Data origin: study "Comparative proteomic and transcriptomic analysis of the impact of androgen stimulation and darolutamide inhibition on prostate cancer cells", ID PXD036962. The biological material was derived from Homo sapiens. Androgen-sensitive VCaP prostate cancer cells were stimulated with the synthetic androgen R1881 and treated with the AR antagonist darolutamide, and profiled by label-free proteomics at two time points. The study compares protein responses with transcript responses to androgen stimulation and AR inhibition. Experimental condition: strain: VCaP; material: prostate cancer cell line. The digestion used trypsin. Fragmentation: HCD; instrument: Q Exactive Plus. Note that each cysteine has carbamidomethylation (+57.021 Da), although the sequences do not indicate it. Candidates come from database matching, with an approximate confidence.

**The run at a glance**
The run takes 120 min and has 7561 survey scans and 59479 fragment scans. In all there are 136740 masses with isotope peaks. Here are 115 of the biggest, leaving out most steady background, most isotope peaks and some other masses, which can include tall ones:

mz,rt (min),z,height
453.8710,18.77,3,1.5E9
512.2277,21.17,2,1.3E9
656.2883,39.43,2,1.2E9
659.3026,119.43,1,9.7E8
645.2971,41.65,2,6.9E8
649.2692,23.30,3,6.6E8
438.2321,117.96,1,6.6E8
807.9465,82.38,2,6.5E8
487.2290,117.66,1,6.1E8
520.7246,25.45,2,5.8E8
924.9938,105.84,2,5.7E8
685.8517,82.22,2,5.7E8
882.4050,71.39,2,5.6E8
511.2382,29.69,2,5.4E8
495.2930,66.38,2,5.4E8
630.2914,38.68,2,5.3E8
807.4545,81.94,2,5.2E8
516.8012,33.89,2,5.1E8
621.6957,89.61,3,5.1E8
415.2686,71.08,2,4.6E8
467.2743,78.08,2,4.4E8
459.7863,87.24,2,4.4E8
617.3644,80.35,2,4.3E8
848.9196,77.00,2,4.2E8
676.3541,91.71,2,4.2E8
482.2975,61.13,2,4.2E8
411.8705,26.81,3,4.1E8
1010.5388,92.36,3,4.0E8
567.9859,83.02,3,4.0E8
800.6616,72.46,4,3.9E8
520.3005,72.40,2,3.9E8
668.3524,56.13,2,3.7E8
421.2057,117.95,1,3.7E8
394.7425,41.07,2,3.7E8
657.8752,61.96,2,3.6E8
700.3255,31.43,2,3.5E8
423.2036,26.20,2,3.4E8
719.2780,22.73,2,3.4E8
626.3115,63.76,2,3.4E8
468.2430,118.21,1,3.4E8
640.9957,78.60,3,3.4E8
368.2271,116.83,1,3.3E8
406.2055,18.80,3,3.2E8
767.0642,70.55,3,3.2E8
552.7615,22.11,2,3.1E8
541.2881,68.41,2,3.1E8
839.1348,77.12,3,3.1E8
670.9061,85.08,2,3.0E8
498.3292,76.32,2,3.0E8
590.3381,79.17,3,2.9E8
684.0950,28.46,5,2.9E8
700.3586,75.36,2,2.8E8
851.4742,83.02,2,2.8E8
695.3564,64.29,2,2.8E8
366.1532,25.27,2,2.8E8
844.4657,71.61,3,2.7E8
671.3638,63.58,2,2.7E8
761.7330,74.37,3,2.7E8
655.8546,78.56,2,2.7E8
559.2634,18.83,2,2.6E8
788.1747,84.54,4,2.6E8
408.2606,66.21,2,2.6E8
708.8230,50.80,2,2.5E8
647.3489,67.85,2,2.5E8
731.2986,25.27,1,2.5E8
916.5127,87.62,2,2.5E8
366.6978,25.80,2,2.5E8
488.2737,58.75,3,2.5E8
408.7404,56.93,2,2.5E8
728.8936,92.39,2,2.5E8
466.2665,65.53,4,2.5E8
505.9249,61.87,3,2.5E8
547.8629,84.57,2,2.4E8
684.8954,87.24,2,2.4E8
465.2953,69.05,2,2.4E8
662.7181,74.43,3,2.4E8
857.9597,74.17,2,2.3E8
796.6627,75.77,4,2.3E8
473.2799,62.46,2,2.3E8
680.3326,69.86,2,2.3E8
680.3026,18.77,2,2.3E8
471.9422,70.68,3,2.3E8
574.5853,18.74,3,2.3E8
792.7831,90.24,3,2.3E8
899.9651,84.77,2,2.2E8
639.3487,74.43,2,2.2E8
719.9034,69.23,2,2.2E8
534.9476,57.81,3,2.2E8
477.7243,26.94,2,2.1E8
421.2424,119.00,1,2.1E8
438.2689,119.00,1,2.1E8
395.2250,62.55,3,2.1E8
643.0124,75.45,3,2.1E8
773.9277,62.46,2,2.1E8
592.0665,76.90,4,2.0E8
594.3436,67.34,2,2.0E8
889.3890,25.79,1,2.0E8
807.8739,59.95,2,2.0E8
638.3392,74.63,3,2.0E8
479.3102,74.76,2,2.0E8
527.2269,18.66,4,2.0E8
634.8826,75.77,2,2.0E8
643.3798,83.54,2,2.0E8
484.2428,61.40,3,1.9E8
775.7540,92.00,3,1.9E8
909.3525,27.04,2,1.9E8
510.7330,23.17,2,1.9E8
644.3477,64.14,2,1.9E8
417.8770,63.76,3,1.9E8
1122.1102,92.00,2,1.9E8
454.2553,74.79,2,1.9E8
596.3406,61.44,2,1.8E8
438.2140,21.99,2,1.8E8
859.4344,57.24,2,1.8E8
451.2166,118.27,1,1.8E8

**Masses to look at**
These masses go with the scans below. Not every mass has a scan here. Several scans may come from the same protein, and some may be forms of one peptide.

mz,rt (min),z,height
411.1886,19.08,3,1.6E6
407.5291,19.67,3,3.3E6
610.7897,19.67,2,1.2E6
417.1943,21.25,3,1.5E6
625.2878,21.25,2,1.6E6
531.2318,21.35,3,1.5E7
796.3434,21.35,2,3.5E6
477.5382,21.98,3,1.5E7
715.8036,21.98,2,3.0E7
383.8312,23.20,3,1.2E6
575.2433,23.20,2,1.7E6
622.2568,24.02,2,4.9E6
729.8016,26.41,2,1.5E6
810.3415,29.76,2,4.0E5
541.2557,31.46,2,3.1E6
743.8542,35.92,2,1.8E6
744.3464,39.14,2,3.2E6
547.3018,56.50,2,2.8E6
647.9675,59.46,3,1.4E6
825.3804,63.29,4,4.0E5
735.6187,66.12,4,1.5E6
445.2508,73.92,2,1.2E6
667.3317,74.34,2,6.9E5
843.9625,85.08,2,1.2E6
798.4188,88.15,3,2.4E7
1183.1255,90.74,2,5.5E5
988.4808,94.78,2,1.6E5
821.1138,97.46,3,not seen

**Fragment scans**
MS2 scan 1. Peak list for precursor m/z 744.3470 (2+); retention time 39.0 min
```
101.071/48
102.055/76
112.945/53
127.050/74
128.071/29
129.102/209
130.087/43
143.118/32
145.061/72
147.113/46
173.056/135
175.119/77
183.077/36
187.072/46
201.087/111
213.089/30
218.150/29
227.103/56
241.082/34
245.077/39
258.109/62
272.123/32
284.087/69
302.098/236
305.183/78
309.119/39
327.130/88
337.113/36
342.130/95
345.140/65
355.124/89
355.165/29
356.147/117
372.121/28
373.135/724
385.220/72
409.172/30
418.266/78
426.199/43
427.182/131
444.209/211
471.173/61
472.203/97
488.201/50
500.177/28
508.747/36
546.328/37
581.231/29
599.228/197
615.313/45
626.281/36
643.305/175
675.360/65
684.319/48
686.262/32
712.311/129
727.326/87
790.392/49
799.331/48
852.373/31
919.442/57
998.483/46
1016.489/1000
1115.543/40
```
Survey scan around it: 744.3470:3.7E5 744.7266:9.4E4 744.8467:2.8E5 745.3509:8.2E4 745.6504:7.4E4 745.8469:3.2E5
Match: N[Deamidated]GEAVPEDEQISAK, high, 99%
Protein: Kinesin heavy chain isoform 5C (KIF5C, O60282)
Peak labels: y9 (1016.49), b4 (373.14), b3 (302.10), a5 (444.21), y1-H2O (129.10), internal PEDEQ (599.23), b2 (173.06), internal PEDEQI (712.31), internal EA (201.09), b5 (472.20), internal PED (342.13), b4-H2O (355.12), y3 (305.18), y4 (418.27), immonium E (102.06), a2 (145.06), b3-H2O (284.09), y6 (675.36), a4 (345.14), internal EQ (258.11), internal PEDE (471.17), y8 (919.44), internal PE (227.10), y7 (790.39), immonium Q (101.07), internal GE (187.07), y1 (147.11), y9-H2O (998.48), y1-NH3 (130.09), y10 (1115.54), internal ED (245.08), y5 (546.33), internal EA-H2O (183.08), y9(2+) (508.75), y2 (218.15)

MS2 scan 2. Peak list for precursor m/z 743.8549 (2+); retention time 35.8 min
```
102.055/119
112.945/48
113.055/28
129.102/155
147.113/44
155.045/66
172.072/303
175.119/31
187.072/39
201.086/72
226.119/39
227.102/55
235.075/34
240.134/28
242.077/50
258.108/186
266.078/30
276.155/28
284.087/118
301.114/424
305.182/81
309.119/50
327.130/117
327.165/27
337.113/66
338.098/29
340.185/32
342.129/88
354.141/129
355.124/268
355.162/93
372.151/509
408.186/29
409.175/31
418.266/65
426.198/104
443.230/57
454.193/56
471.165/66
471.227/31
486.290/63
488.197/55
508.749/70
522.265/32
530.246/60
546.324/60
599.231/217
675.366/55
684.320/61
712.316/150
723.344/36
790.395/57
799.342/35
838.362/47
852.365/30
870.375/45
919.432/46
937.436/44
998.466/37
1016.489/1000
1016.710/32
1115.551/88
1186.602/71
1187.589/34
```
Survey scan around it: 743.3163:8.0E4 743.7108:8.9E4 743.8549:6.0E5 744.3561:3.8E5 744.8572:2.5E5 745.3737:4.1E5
Against scan 1, this peptide measures about 0.98 Da lighter. Recurring here: that scan's y4, y5, y6, y7, y8, y9, y9(2+) and y10. Moved by the same mass: that scan's b2 to 172.07, b3 to 301.11, b4 to 372.15.
Match: NGEAVPEDEQISAK, high, 99%
Protein: Kinesin heavy chain isoform 5C (KIF5C, O60282)
Peak labels: y9 (1016.49), b4 (372.15), b3 (301.11), b2 (172.07), b4-NH3 (355.12), internal PEDEQ (599.23), internal EQ (258.11), y1-H2O (129.10), internal PEDEQI (712.32), b4-H2O (354.14), immonium E (102.06), b3-NH3 (284.09), y10 (1115.55), internal PED (342.13), y3 (305.18), internal EA (201.09), y11 (1186.60), y9(2+) (508.75), b2-NH3 (155.05), y4 (418.27), y5 (546.32), y7 (790.40), b5-NH3 (454.19), internal PE (227.10), y6 (675.37), y8 (919.43), y1 (147.11), internal GE (187.07)

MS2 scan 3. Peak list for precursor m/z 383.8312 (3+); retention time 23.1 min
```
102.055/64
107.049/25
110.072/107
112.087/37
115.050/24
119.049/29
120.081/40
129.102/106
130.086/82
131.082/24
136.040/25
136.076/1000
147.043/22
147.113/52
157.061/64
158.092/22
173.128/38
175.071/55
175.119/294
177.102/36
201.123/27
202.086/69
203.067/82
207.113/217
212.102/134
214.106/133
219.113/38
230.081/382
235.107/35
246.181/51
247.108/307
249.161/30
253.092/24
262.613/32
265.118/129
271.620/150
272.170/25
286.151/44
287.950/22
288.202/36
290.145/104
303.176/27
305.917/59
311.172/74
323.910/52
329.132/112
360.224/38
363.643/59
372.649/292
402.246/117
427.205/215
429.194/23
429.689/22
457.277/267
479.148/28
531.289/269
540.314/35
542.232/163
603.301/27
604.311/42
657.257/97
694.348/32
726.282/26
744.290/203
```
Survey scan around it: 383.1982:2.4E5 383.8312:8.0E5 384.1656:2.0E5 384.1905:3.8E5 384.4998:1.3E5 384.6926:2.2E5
Match: EYISDDHDR, high, 99%
Protein: E3 ubiquitin-protein ligase UBR1 (UBR1, Q8IWV7)
Peak labels: immonium Y (136.08), y1 (175.12), y6(2+) (372.65), y3 (427.21), y6 (744.29), y4 (542.23), y4(2+) (271.62), y3(2+) (214.11), a2 (265.12), y5(2+) (329.13), immonium H (110.07), y2 (290.15), y5 (657.26), internal SD (203.07), a1 (102.06), y6-H2O(2+) (363.64), internal SD-CO (175.07), internal IS-CO (173.13), immonium R-NH3 (112.09), y4-H2O(2+) (262.61), internal IS (201.12), y6-H2O (726.28), internal DH (253.09), y7(2+) (429.19), y1-NH3 (158.09)

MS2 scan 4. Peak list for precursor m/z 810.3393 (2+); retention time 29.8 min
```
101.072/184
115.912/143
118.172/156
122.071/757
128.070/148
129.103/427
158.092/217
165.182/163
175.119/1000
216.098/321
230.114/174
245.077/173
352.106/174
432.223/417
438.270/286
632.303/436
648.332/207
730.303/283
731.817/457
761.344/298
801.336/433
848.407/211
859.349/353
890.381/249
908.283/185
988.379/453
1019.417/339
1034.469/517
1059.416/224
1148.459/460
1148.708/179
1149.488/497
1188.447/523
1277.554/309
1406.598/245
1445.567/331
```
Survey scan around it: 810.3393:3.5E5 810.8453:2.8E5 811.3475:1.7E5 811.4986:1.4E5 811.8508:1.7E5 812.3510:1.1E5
Match: [Formyl]-ESAREEEEAEQER, medium, 80%
Protein: Neurosecretory protein VGF (VGF, O15240), if the peptide is right
Peak labels: y1 (175.12), b10 (1188.45), y9 (1148.46), y12(2+) (731.82), b8 (988.38), y5 (632.30), precursor-H2O(2+) (801.34), y3 (432.22), b7 (859.35), y8 (1019.42), b12 (1445.57), y6 (761.34), b6 (730.30), y7 (890.38), b9 (1059.42), y1-NH3 (158.09), immonium Q (101.07), b2 (245.08)

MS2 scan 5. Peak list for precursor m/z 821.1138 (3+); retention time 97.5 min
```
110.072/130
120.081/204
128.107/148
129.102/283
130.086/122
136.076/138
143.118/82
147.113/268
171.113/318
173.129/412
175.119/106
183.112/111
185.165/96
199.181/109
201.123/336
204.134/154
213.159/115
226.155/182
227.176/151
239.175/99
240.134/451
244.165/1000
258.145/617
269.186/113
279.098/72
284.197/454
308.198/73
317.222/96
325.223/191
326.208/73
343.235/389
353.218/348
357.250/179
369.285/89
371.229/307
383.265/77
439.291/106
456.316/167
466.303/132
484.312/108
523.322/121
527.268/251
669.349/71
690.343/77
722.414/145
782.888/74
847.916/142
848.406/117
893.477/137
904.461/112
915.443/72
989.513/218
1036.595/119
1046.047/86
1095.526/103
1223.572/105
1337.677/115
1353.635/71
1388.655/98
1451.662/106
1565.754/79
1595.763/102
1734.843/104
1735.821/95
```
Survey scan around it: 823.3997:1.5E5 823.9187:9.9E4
Match: LGSLIGLIVEEGEDWKHVEIPK, high, 98%
Protein: Pyruvate dehydrogenase protein X component, mitochondrial (PDHX, O00330)
Peak labels: y2 (244.17), b3 (258.15), internal LIG (284.20), b3-H2O (240.13), internal SL-CO (173.13), a4 (343.24), b4-H2O (353.22), internal SL (201.12), b2 (171.11), b4 (371.23), y1-H2O (129.10), y1 (147.11), y17(2+) (989.51), y2-H2O (226.16), y3 (357.25), a5 (456.32), internal LI (227.18), y6 (722.41), y14(2+) (847.92), b5-H2O (466.30), immonium H (110.07), y1-NH3 (130.09), b6-H2O (523.32), y8 (1036.60), internal IV (213.16), y11 (1337.68), y15(2+) (904.46), internal SL-H2O (183.11), internal LI-CO (199.18), b5 (484.31), y13 (1595.76), internal IV-CO (185.17), y18(2+) (1046.05), a2 (143.12), internal GLIV (383.27), y11(2+) (669.35)

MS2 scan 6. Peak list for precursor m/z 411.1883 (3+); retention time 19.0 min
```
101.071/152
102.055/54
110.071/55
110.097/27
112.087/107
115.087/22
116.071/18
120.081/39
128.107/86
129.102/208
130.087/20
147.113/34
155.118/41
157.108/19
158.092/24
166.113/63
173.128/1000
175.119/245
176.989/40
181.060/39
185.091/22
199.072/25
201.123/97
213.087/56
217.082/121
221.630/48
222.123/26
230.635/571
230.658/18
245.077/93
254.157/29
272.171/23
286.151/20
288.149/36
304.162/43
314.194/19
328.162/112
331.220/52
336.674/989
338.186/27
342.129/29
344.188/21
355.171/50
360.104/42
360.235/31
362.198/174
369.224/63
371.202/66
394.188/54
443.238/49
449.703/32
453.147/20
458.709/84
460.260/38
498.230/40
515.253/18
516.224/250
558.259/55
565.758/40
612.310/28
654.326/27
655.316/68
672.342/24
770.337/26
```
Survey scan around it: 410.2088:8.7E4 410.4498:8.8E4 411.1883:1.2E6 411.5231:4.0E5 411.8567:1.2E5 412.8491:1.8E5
Match: TVDEDPDERR, high, 99%
Protein: Cyclic AMP-dependent transcription factor ATF-7 (ATF7, P17544)
Peak labels: a2 (173.13), y5(2+) (336.67), y3(2+) (230.64), y8(2+) (516.22), y1 (175.12), internal DE-CO (217.08), y5-NH3(2+) (328.16), immonium R-NH3 (112.09), b2 (201.12), internal DE (245.08), y7(2+) (458.71), y5-NH3 (655.32), y2(2+) (166.11), internal DP (213.09), y4-NH3 (558.26), immonium E (102.06), y6(2+) (394.19), y2 (331.22), y3-NH3 (443.24), y3-H2O(2+) (221.63), internal DED (360.10), y9(2+) (565.76), internal PDER (498.23), y3 (460.26), y4(2+) (288.15), y7-H2O(2+) (449.70), internal EDP (342.13), y5-H2O (654.33), y3-NH3(2+) (222.12), y6-NH3 (770.34), y1-NH3 (158.09), y5 (672.34), internal DP-CO (185.09), internal ER (286.15), y2-NH3 (314.19), y1-H2O (157.11)

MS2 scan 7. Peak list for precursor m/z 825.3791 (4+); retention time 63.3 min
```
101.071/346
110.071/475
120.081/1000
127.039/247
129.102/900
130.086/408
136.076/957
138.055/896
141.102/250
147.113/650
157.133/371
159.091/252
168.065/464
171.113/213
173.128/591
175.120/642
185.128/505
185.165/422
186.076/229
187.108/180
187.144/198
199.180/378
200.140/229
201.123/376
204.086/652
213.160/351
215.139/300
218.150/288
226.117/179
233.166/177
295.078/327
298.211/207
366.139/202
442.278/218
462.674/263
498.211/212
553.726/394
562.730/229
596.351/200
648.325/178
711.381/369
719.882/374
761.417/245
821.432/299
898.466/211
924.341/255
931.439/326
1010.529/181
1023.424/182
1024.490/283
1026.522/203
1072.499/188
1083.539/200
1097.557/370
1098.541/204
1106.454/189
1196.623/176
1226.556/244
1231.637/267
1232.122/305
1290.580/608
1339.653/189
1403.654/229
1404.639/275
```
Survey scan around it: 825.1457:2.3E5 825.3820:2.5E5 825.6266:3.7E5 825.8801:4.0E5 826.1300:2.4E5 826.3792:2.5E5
Match: MM[Dioxidation]VDKDGDVTVTNDGATILSMM[Oxidation]DVDHQIAK, very low, 20%; else M[Dioxidation]MVDKDGDVTVTNDGATILSMM[Oxidation]DVDHQIAK, very low, 15%
Protein: T-complex protein 1 subunit epsilon (CCT5, P48643), if the peptide is right
Peak labels under the best match: y1-H2O (129.10), y1 (147.11), y11 (1290.58), immonium H (110.07), y1-NH3 (130.09), b10-H2O(2+) (553.73), y2-NH3 (201.12), y6 (711.38), immonium Q (101.07), b2 (295.08), y2 (218.15), b8(2+) (462.67), b8 (924.34), y12 (1403.65), y2-H2O (200.14), b10(2+) (562.73), y5 (596.35), b10-H2O (1106.45), y9 (1072.50)

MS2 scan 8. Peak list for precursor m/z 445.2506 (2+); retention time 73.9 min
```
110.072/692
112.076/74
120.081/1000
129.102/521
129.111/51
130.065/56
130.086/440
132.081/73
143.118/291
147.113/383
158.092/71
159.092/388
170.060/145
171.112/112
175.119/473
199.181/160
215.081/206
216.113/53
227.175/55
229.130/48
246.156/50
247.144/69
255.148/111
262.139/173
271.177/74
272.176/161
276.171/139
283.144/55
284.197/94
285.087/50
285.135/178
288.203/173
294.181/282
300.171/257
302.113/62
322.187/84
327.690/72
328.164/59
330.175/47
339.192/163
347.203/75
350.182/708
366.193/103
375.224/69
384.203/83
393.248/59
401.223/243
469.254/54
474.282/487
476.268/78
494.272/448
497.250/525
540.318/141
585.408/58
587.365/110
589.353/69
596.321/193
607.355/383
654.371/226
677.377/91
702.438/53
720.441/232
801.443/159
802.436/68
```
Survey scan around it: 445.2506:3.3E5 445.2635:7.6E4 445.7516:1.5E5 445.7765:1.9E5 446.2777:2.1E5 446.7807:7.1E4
Match: [Formyl]-ALHFVFK, fairly high, 85%
Protein: Glyoxalase domain-containing protein 4 (GLOD4, Q9HC38)
Peak labels: immonium F (120.08), b3 (350.18), immonium H (110.07), b4 (497.25), y1-H2O (129.10), y1-NH3 (130.09), y1 (147.11), y2 (294.18), b5 (596.32), y5(2+) (339.19), y4 (540.32), y2-H2O (276.17), y5 (677.38), a3 (322.19), internal HFV (384.20), y3 (393.25), a4 (469.25)

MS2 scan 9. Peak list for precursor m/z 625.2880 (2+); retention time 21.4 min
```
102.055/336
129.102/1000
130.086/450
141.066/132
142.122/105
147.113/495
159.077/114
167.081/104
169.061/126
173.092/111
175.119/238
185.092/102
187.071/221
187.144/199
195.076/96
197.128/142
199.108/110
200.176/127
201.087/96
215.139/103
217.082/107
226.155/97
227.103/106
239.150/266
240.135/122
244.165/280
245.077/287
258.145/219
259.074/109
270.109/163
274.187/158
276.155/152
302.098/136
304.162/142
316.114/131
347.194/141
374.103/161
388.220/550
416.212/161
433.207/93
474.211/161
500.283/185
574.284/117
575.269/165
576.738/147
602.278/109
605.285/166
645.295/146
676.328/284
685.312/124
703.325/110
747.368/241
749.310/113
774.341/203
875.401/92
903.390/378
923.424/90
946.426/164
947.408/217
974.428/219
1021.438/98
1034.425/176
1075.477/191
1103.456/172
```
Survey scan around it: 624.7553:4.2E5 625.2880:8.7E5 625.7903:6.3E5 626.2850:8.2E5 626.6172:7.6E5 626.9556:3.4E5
Match: VREMEEEAEK, high, 99%
Protein: Polyadenylate-binding protein 2 (PABPN1, Q86U42) (or a close relative)
Peak labels: y1-H2O (129.10), y1 (147.11), y1-NH3 (130.09), b7 (903.39), immonium E (102.06), b2-NH3 (239.15), b8 (974.43), y2-H2O (258.15), b6 (774.34), a9 (1075.48), b9 (1103.46), y5 (605.29), a8 (946.43), y2 (276.16), b5 (645.30), y3 (347.19)
Looks chimeric with: ADDPTM[Oxidation]GEGPDK [z=2] - b2 (187.07), b3 (302.10), y4 (416.21), y6 (602.28), y7 (749.31), y9 (947.41)

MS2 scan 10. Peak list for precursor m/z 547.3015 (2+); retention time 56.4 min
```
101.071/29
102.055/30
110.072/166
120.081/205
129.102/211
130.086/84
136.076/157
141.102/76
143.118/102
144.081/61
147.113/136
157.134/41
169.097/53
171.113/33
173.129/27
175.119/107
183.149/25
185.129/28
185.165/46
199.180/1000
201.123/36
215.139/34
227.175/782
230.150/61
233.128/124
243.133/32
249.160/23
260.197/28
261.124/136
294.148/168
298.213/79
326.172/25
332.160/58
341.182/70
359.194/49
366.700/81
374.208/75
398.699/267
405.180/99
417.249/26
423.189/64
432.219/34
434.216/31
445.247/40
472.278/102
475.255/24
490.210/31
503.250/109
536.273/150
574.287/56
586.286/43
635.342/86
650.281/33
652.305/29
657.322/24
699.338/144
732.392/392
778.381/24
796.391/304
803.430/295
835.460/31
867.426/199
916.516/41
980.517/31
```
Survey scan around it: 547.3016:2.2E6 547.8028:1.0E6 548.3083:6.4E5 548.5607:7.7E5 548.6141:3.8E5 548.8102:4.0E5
Match: ILAPYLEM[Oxidation]K, high, 99%
Protein: THO complex subunit 1 (THOC1, Q96FV9)
Peak labels: a2 (199.18), b2 (227.18), y6-CH4SO (732.39), y6 (796.39), y7-CH4SO (803.43), y6(2+) (398.70), y1-H2O (129.10), y7 (867.43), y2 (294.15), immonium Y (136.08), y4 (536.27), y5 (699.34), y1 (147.11), internal PY (261.12), internal PY-CO (233.13), internal PYLE (503.25), y4-CH4SO (472.28), y3-H2O (405.18), y5-CH4SO (635.34), y1-NH3 (130.09), y6-CH4SO(2+) (366.70), b3 (298.21), internal AP-CO (141.10), internal PYL (374.21), y3 (423.19), y2-CH4SO (230.15), internal APY (332.16), internal AP (169.10), y3-CH4SO (359.19), y8-CH4SO (916.52), internal LA-CO (157.13), internal LAPY (445.25), internal LE-CO (215.14), internal PYLEM[Oxidation] (650.28), internal LE (243.13), y8 (980.52), y7(2+) (434.22), immonium E (102.06), internal LA (185.13), y6-H2O (778.38)

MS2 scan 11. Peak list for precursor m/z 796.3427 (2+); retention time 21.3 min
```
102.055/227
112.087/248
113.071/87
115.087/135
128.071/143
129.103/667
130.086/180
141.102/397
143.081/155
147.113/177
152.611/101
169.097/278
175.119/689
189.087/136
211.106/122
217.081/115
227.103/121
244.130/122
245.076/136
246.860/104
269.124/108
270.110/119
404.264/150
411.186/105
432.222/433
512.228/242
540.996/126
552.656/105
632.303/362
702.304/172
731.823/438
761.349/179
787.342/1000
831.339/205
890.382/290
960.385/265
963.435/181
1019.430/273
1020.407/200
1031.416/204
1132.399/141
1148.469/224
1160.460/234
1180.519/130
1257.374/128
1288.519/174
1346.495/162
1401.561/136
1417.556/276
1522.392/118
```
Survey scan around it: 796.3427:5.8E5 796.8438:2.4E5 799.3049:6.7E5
Match: ESAREEEEAEQER, high, 99%
Protein: Neurosecretory protein VGF (VGF, O15240)
Peak labels: precursor-H2O(2+) (787.34), y1 (175.12), y12(2+) (731.82), y3 (432.22), y5 (632.30), y7 (890.38), b12 (1417.56), y8 (1019.43), b8 (960.39), immonium R-NH3 (112.09), b10 (1160.46), a1 (102.06), y9 (1148.47), b7 (831.34), b9 (1031.42), y6 (761.35), b11 (1288.52), b6 (702.30), a2 (189.09), b3-H2O (270.11), b2 (217.08)

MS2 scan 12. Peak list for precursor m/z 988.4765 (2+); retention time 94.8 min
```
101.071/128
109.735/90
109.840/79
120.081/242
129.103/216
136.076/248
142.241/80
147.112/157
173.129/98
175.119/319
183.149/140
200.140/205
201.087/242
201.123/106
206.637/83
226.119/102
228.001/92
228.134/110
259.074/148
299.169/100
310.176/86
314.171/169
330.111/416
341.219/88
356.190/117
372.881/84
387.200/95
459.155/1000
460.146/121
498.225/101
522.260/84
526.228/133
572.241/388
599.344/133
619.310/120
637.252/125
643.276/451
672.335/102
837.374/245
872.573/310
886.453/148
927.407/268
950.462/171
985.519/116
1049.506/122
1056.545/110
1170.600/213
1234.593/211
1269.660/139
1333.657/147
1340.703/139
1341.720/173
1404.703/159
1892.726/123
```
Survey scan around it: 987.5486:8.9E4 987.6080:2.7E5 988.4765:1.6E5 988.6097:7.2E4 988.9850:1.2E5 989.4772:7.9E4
Match: [Gln->pyro-Glu]-QM[Oxidation]AEIAVNAVLTVADM[Oxidation]ER, high, 99%
Protein: T-complex protein 1 subunit epsilon (CCT5, P48643)
Peak labels: b4 (459.16), b6 (643.28), b3 (330.11), b5 (572.24), y1 (175.12), b9 (927.41), y7 (837.37), internal AE (201.09), y11-CH4SO (1170.60), y11 (1234.59), y8 (950.46), internal AEI (314.17), y13 (1404.70), b2 (259.07), y12 (1333.66), y13-CH4SO (1340.70), immonium Q (101.07), y5 (637.25), internal AVNA (356.19), internal TV (201.12), internal TV-CO (173.13), y3-CH4SO (387.20)

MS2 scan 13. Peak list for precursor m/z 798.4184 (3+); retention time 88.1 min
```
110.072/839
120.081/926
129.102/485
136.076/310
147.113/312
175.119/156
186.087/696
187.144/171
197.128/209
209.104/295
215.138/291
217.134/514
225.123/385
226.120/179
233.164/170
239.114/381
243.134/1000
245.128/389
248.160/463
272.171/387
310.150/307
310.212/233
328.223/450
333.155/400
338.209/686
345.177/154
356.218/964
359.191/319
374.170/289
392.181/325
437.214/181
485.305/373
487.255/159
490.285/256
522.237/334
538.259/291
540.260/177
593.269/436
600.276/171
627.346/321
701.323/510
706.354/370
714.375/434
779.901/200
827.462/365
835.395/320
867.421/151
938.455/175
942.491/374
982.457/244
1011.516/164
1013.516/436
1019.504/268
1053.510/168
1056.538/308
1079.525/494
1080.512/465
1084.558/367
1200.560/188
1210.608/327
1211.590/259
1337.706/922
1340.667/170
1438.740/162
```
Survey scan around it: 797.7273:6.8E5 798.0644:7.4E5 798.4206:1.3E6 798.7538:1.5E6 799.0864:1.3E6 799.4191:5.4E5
Match: [Formyl]-LTLYDIAHTPGVAADLSHIETK, fairly high, 85%
Protein: Malate dehydrogenase, mitochondrial (MDH2, P40926)
Peak labels: b2 (243.13), b3 (356.22), y13 (1337.71), immonium H (110.07), b3-H2O (338.21), y1-H2O (129.10), y2 (248.16), a3 (328.22), y9 (1013.52), y6 (714.38), b2-H2O (225.12), internal HT (239.11), y8 (942.49), y10 (1084.56), y7 (827.46), b11 (1210.61), internal LYD (392.18), y5 (627.35), y3-H2O (359.19), y1 (147.11), immonium Y (136.08), b9 (1056.54), internal AHT (310.15), internal AH (209.10), a2 (215.14), y19(2+) (1019.50), y4 (490.29), y15-NH3(2+) (779.90), internal DIAH (437.21), y14 (1438.74)

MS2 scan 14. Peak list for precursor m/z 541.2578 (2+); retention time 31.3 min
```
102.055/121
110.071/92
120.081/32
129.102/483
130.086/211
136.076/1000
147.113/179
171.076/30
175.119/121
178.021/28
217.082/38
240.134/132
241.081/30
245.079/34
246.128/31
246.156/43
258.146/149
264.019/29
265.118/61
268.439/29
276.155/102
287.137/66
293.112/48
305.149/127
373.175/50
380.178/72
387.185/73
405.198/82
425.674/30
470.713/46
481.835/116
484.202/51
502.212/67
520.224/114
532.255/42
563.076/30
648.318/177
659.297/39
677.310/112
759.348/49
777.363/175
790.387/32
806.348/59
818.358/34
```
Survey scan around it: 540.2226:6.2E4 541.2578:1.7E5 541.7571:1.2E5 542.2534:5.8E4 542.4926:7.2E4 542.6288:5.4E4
Match: [Formyl]-IYEKDEEK, fairly high, 90%
Protein: Glyoxalase domain-containing protein 4 (GLOD4, Q9HC38)
Peak labels: immonium Y (136.08), y1-H2O (129.10), y1-NH3 (130.09), y1 (147.11), y5 (648.32), y6 (777.36), y2-H2O (258.15), b2 (305.15), immonium E (102.06), y4 (520.22), b5 (677.31), y2 (276.16), y3 (405.20), y3-H2O (387.19), y6-H2O(2+) (380.18), y4-H2O (502.21), b2-H2O (287.14), internal YE-CO (265.12), b6 (806.35), y6-H2O (759.35), internal YE (293.11), y7(2+) (470.71), precursor-H2O(2+) (532.26), b5-H2O (659.30)

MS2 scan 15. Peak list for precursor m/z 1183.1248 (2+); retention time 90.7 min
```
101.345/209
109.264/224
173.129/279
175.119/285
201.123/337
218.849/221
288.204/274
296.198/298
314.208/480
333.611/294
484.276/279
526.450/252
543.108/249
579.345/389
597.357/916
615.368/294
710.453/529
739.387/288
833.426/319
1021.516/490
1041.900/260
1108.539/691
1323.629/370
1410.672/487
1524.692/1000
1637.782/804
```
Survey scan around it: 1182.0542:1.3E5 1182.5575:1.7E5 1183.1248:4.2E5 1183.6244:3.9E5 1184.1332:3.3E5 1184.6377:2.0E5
Match: SILTSLLLNSSQSSTSEETVLR, high, 99%
Protein: Transcription intermediary factor 1-alpha (TRIM24, O15164)
Peak labels: y14 (1524.69), b6-H2O (597.36), y15 (1637.78), y10 (1108.54), b7-H2O (710.45), y9 (1021.52), y13 (1410.67), b3 (314.21), y12 (1323.63), b2 (201.12), y7 (833.43), b3-H2O (296.20), b6 (615.37), y1 (175.12), a2 (173.13), b5-H2O (484.28), y2 (288.20)

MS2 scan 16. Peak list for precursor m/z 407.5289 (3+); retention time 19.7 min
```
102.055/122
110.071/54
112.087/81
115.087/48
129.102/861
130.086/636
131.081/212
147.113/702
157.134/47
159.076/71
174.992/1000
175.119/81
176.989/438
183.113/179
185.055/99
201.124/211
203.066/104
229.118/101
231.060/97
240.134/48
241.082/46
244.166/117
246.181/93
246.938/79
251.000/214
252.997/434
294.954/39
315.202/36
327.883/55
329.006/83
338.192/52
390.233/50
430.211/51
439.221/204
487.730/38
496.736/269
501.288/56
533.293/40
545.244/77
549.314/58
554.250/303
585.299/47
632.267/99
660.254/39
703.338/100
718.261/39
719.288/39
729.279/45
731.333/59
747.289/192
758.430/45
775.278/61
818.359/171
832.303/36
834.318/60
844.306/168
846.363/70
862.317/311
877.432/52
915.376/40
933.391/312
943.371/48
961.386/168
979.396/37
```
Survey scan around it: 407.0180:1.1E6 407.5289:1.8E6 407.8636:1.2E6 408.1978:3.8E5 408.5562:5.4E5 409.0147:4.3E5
Match: LDDSDREGSVK, high, 99%
Protein: Interferon-induced protein with tetratricopeptide repeats 5 (IFIT5, Q13325)
Peak labels: y1-H2O (129.10), y1 (147.11), y1-NH3 (130.09), y10(2+) (554.25), y9(2+) (496.74), a2 (201.12), y8(2+) (439.22), immonium E (102.06), b2 (229.12), y2 (246.18), immonium R-NH3 (112.09), y10-H2O(2+) (545.24), y8 (877.43), y6(2+) (338.19), y4 (390.23), y9-H2O(2+) (487.73), y3-H2O (315.20)

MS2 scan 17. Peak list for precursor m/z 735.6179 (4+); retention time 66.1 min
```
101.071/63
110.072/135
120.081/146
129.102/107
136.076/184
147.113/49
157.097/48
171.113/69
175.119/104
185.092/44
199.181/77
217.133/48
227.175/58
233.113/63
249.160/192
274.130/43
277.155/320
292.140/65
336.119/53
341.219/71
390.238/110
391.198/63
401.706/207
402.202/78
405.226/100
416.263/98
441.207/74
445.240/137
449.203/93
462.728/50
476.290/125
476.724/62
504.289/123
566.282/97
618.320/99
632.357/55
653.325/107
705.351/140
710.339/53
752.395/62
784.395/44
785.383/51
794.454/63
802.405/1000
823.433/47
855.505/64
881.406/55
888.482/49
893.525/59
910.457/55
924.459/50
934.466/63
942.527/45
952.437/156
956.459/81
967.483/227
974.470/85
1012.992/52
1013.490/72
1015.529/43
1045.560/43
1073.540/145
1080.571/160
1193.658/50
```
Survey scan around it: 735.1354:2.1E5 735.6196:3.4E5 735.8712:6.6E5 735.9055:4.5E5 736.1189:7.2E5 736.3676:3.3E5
Match: LNLSNFEDSTLSTATTLESIPSSTGEPK, low, 60%
Protein: Isoform 3 of Synaptotagmin-7 (SYT7, O43581-3), if the peptide is right
Peak labels: y8 (802.41), y8(2+) (401.71), immonium F (120.08), y7 (705.35), y1-H2O (129.10), y6 (618.32), y11(2+) (566.28), b3 (341.22), y8-NH3 (785.38), y1 (147.11), y8-H2O (784.40)

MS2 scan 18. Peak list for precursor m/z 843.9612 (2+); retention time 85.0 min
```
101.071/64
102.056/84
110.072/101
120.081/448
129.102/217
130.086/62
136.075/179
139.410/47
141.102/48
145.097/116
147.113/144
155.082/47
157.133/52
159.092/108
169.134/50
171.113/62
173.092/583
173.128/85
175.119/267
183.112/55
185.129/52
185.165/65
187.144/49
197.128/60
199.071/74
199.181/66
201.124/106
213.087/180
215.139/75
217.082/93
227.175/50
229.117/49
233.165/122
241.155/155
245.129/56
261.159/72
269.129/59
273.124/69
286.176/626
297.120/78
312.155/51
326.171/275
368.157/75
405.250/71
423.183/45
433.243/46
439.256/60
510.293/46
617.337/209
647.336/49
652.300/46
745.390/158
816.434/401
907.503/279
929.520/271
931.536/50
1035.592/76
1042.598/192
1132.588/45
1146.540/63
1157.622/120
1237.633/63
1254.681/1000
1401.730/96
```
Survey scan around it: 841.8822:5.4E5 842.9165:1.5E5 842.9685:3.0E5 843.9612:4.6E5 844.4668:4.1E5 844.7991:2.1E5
Match: TALFPDLLAQGNASLR, high, 99%
Protein: CD276 antigen (CD276, Q5ZPR3)
Peak labels: y12 (1254.68), b3 (286.18), b2 (173.09), immonium F (120.08), y8 (816.43), internal PDL (326.17), y9 (929.52), y1 (175.12), y6 (617.34), y10 (1042.60), internal PD (213.09), y7 (745.39), internal LF-CO (233.17), y11 (1157.62), a2 (145.10), internal SL (201.12), internal SL-CO (173.13), internal LF (261.16), a4 (405.25), internal LL-CO (199.18), immonium Q (101.07), internal PDLL (439.26), internal FP (245.13), internal SL-H2O (183.11), internal AL-CO (157.13), internal AL (185.13), internal LL (227.18), internal DL (229.12), b2-H2O (155.08), b4 (433.24), internal PDLLA (510.29)

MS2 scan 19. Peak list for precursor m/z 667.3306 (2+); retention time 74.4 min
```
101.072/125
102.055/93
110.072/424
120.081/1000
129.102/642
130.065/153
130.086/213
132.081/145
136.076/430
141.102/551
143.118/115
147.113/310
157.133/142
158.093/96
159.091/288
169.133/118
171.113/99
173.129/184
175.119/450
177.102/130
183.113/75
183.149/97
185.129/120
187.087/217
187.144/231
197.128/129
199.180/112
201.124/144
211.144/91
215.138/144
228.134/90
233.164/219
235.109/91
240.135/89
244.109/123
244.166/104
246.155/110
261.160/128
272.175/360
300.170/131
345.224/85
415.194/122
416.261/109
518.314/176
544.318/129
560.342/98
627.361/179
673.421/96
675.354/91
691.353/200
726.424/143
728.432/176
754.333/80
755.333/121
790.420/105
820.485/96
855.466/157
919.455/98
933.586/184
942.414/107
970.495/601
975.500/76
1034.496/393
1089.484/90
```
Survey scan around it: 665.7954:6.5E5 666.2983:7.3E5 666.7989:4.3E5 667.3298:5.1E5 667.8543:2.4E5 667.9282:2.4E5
Match: LWDEVM[Oxidation]QAVAR, high, 99%
Protein: TRPM8 channel-associated factor 1 (TCAF1, Q9Y4C2)
Peak labels: y9-CH4SO (970.50), y1 (175.12), y9 (1034.50), a2 (272.18), immonium W (159.09), y6 (691.35), y8-CH4SO (855.47), y7-CH4SO (726.42), b2 (300.17), y5 (544.32), immonium Q (101.07), b3 (415.19), y2 (246.16), y4 (416.26), y7 (790.42), y8 (919.46), y1-NH3 (158.09), immonium E (102.06), y3 (345.22)

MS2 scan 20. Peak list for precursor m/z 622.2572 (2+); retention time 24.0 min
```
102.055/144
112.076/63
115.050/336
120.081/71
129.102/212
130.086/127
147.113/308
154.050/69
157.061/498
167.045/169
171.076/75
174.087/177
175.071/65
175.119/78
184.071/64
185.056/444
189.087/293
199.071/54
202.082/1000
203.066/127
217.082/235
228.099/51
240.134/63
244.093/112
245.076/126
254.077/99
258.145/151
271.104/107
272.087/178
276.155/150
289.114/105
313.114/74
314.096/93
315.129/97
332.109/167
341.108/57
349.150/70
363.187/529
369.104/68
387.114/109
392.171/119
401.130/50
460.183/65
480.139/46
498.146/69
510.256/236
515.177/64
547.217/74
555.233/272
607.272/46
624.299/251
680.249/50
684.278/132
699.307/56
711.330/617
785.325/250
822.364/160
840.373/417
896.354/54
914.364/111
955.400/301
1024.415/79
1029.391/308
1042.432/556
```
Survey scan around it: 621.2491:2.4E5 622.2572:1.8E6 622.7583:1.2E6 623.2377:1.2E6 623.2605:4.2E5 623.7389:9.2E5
Match: SNSDESNFSEK, high, 99%
Protein: B-cell lymphoma/leukemia 10 (BCL10, O95999)
Peak labels: b2 (202.08), y6 (711.33), y9 (1042.43), y3 (363.19), b2-NH3 (185.06), y7 (840.37), y1 (147.11), y8 (955.40), y5 (624.30), y4 (510.26), y1-H2O (129.10), b3-NH3 (272.09), a2 (174.09), y7-H2O (822.36), y2-H2O (258.15), y2 (276.16), immonium E (102.06), y1-NH3 (130.09), internal SD (203.07), internal DE (245.08), b4-NH3 (387.11), b3-H2O (271.10), b3 (289.11), y9-H2O (1024.42), immonium F (120.08), internal SNF (349.15), internal SD-CO (175.07), b2-H2O (184.07), b5-H2O (515.18), y5-NH3 (607.27)
Looks chimeric with: SEDETEYGCR [z=2] - y1 (175.12), b2 (217.08), b3 (332.11), y3 (392.17), y4 (555.23), y5 (684.28), y6 (785.33), y7 (914.36), y8 (1029.39)

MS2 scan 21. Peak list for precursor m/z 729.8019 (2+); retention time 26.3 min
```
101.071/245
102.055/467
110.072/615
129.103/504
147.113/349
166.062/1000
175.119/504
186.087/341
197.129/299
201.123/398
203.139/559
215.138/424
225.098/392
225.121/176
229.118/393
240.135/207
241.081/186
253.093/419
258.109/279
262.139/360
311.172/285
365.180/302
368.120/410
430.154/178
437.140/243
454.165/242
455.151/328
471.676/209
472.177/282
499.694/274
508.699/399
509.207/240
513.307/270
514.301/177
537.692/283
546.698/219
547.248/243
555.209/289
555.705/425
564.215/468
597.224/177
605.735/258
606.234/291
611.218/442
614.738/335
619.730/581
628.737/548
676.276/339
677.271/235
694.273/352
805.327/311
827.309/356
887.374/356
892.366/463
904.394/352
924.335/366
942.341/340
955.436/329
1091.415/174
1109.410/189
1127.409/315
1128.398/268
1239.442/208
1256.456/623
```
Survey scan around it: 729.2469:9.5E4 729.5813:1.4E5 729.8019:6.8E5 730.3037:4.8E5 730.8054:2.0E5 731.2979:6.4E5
Match: [Formyl]-HSDSKEDDGQEIA, medium, 80%
Protein: CD276 antigen (CD276, Q5ZPR3), if the peptide is right
Peak labels: b1 (166.06), b11 (1256.46), immonium H (110.07), b11-H2O(2+) (619.73), y2 (203.14), b11(2+) (628.74), b10(2+) (564.22), immonium E (102.06), b10-NH3(2+) (555.71), b2 (253.09), b3 (368.12), a2 (225.10), b8-H2O (924.34), b7 (827.31), b6-H2O (694.27), internal GQ (186.09), b8 (942.34), b12-H2O(2+) (676.28), b4 (455.15), b10-H2O(2+) (555.21), internal QE (258.11), immonium Q (101.07), b4-H2O (437.14), b8(2+) (471.68), b11-NH3 (1239.44), b10-H2O (1109.41), internal DGQE (430.15)

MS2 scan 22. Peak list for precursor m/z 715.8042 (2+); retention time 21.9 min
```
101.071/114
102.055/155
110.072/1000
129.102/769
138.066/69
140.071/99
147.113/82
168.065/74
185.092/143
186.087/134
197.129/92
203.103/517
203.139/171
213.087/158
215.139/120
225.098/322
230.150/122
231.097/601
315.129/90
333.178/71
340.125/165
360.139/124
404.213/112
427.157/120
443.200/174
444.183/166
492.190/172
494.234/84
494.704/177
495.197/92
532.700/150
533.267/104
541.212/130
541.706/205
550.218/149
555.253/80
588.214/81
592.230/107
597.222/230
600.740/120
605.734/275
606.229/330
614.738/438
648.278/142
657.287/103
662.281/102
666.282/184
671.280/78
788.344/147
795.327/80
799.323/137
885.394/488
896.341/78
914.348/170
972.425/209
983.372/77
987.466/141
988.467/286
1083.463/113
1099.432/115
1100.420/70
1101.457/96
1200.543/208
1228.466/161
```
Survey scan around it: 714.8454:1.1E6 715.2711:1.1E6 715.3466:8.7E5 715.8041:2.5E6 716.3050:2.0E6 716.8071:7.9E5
Match: HSDSKEDDGQEIA, high, 99%
Protein: CD276 antigen (CD276, Q5ZPR3)
Peak labels: immonium H (110.07), b11(2+) (614.74), b11-NH3(2+) (606.23), b2 (225.10), b11-H2O(2+) (605.73), b10-NH3(2+) (541.71), b6-H2O (666.28), y2 (203.14), b8 (914.35), b3 (340.13), b11 (1228.47), immonium E (102.06), b10(2+) (550.22), b7 (799.32), b10-H2O(2+) (541.21), b4 (427.16), b10 (1099.43), immonium Q (101.07), b12-H2O(2+) (662.28), internal GQE (315.13), b5 (555.25), b8-H2O (896.34), b12(2+) (671.28)

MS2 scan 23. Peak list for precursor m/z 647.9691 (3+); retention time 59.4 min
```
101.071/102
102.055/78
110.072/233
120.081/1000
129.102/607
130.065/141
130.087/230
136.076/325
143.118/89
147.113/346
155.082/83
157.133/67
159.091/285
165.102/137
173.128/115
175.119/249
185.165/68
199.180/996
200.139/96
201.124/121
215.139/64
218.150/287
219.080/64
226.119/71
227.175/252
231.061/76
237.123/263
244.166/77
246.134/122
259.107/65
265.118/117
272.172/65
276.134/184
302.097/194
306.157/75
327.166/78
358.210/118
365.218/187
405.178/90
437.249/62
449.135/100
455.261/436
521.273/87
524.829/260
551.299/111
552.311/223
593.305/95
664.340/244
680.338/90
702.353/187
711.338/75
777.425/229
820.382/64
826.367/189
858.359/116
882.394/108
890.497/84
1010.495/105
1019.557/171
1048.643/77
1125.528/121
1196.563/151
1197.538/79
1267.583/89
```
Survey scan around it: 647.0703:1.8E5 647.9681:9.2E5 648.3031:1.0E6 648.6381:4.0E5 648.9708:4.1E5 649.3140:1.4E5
Match: LLDDAM[Oxidation]AADKSDEWFAK, high, 99%
Protein: Glyoxalase domain-containing protein 4 (GLOD4, Q9HC38)
Peak labels: immonium F (120.08), a2 (199.18), y1-H2O (129.10), y1 (147.11), y2 (218.15), immonium W (159.09), b2 (227.18), y1-NH3 (130.09), internal DDA (302.10), y15-CH4SO(2+) (826.37), y3 (365.22), y10 (1196.56), y9 (1125.53), y2-NH3 (201.12), y15(2+) (858.36), y4 (551.30), y7 (882.39), y8 (1010.50), internal DDAM[Oxidation] (449.14), y2-H2O (200.14), y5 (680.34), y11 (1267.58), immonium E (102.06), internal DD (231.06), internal AM[Oxidation] (219.08)

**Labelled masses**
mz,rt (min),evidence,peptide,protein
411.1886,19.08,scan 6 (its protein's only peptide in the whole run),TVDEDPDERR,ATF7 (rests on one peptide)
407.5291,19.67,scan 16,LDDSDREGSVK,IFIT5
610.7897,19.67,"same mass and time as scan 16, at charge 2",LDDSDREGSVK,IFIT5
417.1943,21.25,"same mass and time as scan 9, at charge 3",VREMEEEAEK,PABPN1 (or a close relative)
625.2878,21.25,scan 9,VREMEEEAEK,PABPN1 (or a close relative)
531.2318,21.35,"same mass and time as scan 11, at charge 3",ESAREEEEAEQER,VGF
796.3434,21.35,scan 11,ESAREEEEAEQER,VGF
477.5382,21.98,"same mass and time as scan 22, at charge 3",HSDSKEDDGQEIA,CD276
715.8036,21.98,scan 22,HSDSKEDDGQEIA,CD276
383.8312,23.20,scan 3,EYISDDHDR,UBR1
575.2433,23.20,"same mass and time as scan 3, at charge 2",EYISDDHDR,UBR1
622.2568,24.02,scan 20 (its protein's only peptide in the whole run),SNSDESNFSEK,BCL10 (rests on one peptide)
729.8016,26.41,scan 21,[Formyl]-HSDSKEDDGQEIA (uncertain),"CD276, if the peptide is right"
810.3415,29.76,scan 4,[Formyl]-ESAREEEEAEQER (uncertain),"VGF, if the peptide is right"
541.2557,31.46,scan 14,[Formyl]-IYEKDEEK,GLOD4
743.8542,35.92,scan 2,NGEAVPEDEQISAK,KIF5C
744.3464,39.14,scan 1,N[Deamidated]GEAVPEDEQISAK,KIF5C
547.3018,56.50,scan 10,ILAPYLEM[Oxidation]K,THOC1
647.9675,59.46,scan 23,LLDDAM[Oxidation]AADKSDEWFAK,GLOD4
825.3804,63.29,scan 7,MM[Dioxidation]VDKDGDVTVTNDGATILSMM[Oxidation]DVDHQIAK (only a guess),"CCT5, if the peptide is right"
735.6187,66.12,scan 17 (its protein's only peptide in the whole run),LNLSNFEDSTLSTATTLESIPSSTGEPK (uncertain),"SYT7, if the peptide is right (rests on one peptide)"
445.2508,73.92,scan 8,[Formyl]-ALHFVFK,GLOD4
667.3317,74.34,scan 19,LWDEVM[Oxidation]QAVAR,TCAF1
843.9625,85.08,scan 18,TALFPDLLAQGNASLR,CD276
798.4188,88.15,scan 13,[Formyl]-LTLYDIAHTPGVAADLSHIETK,MDH2
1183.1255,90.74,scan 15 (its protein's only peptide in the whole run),SILTSLLLNSSQSSTSEETVLR,TRIM24 (rests on one peptide)
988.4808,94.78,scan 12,[Gln->pyro-Glu]-QM[Oxidation]AEIAVNAVLTVADM[Oxidation]ER,CCT5
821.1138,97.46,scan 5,LGSLIGLIVEEGEDWKHVEIPK,PDHX

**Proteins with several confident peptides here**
- Scans 8, 14 and 23: 3 peptides of Glyoxalase domain-containing protein 4 (GLOD4, Q9HC38). These scans cover residues 6-12, 178-185 and 289-305 of its 313 residues.
- Scans 18 and 22: 2 peptides of CD276 antigen (CD276, Q5ZPR3). These scans cover residues 93-108 and 522-534 of its 534 residues. Scan 21 may belong here too.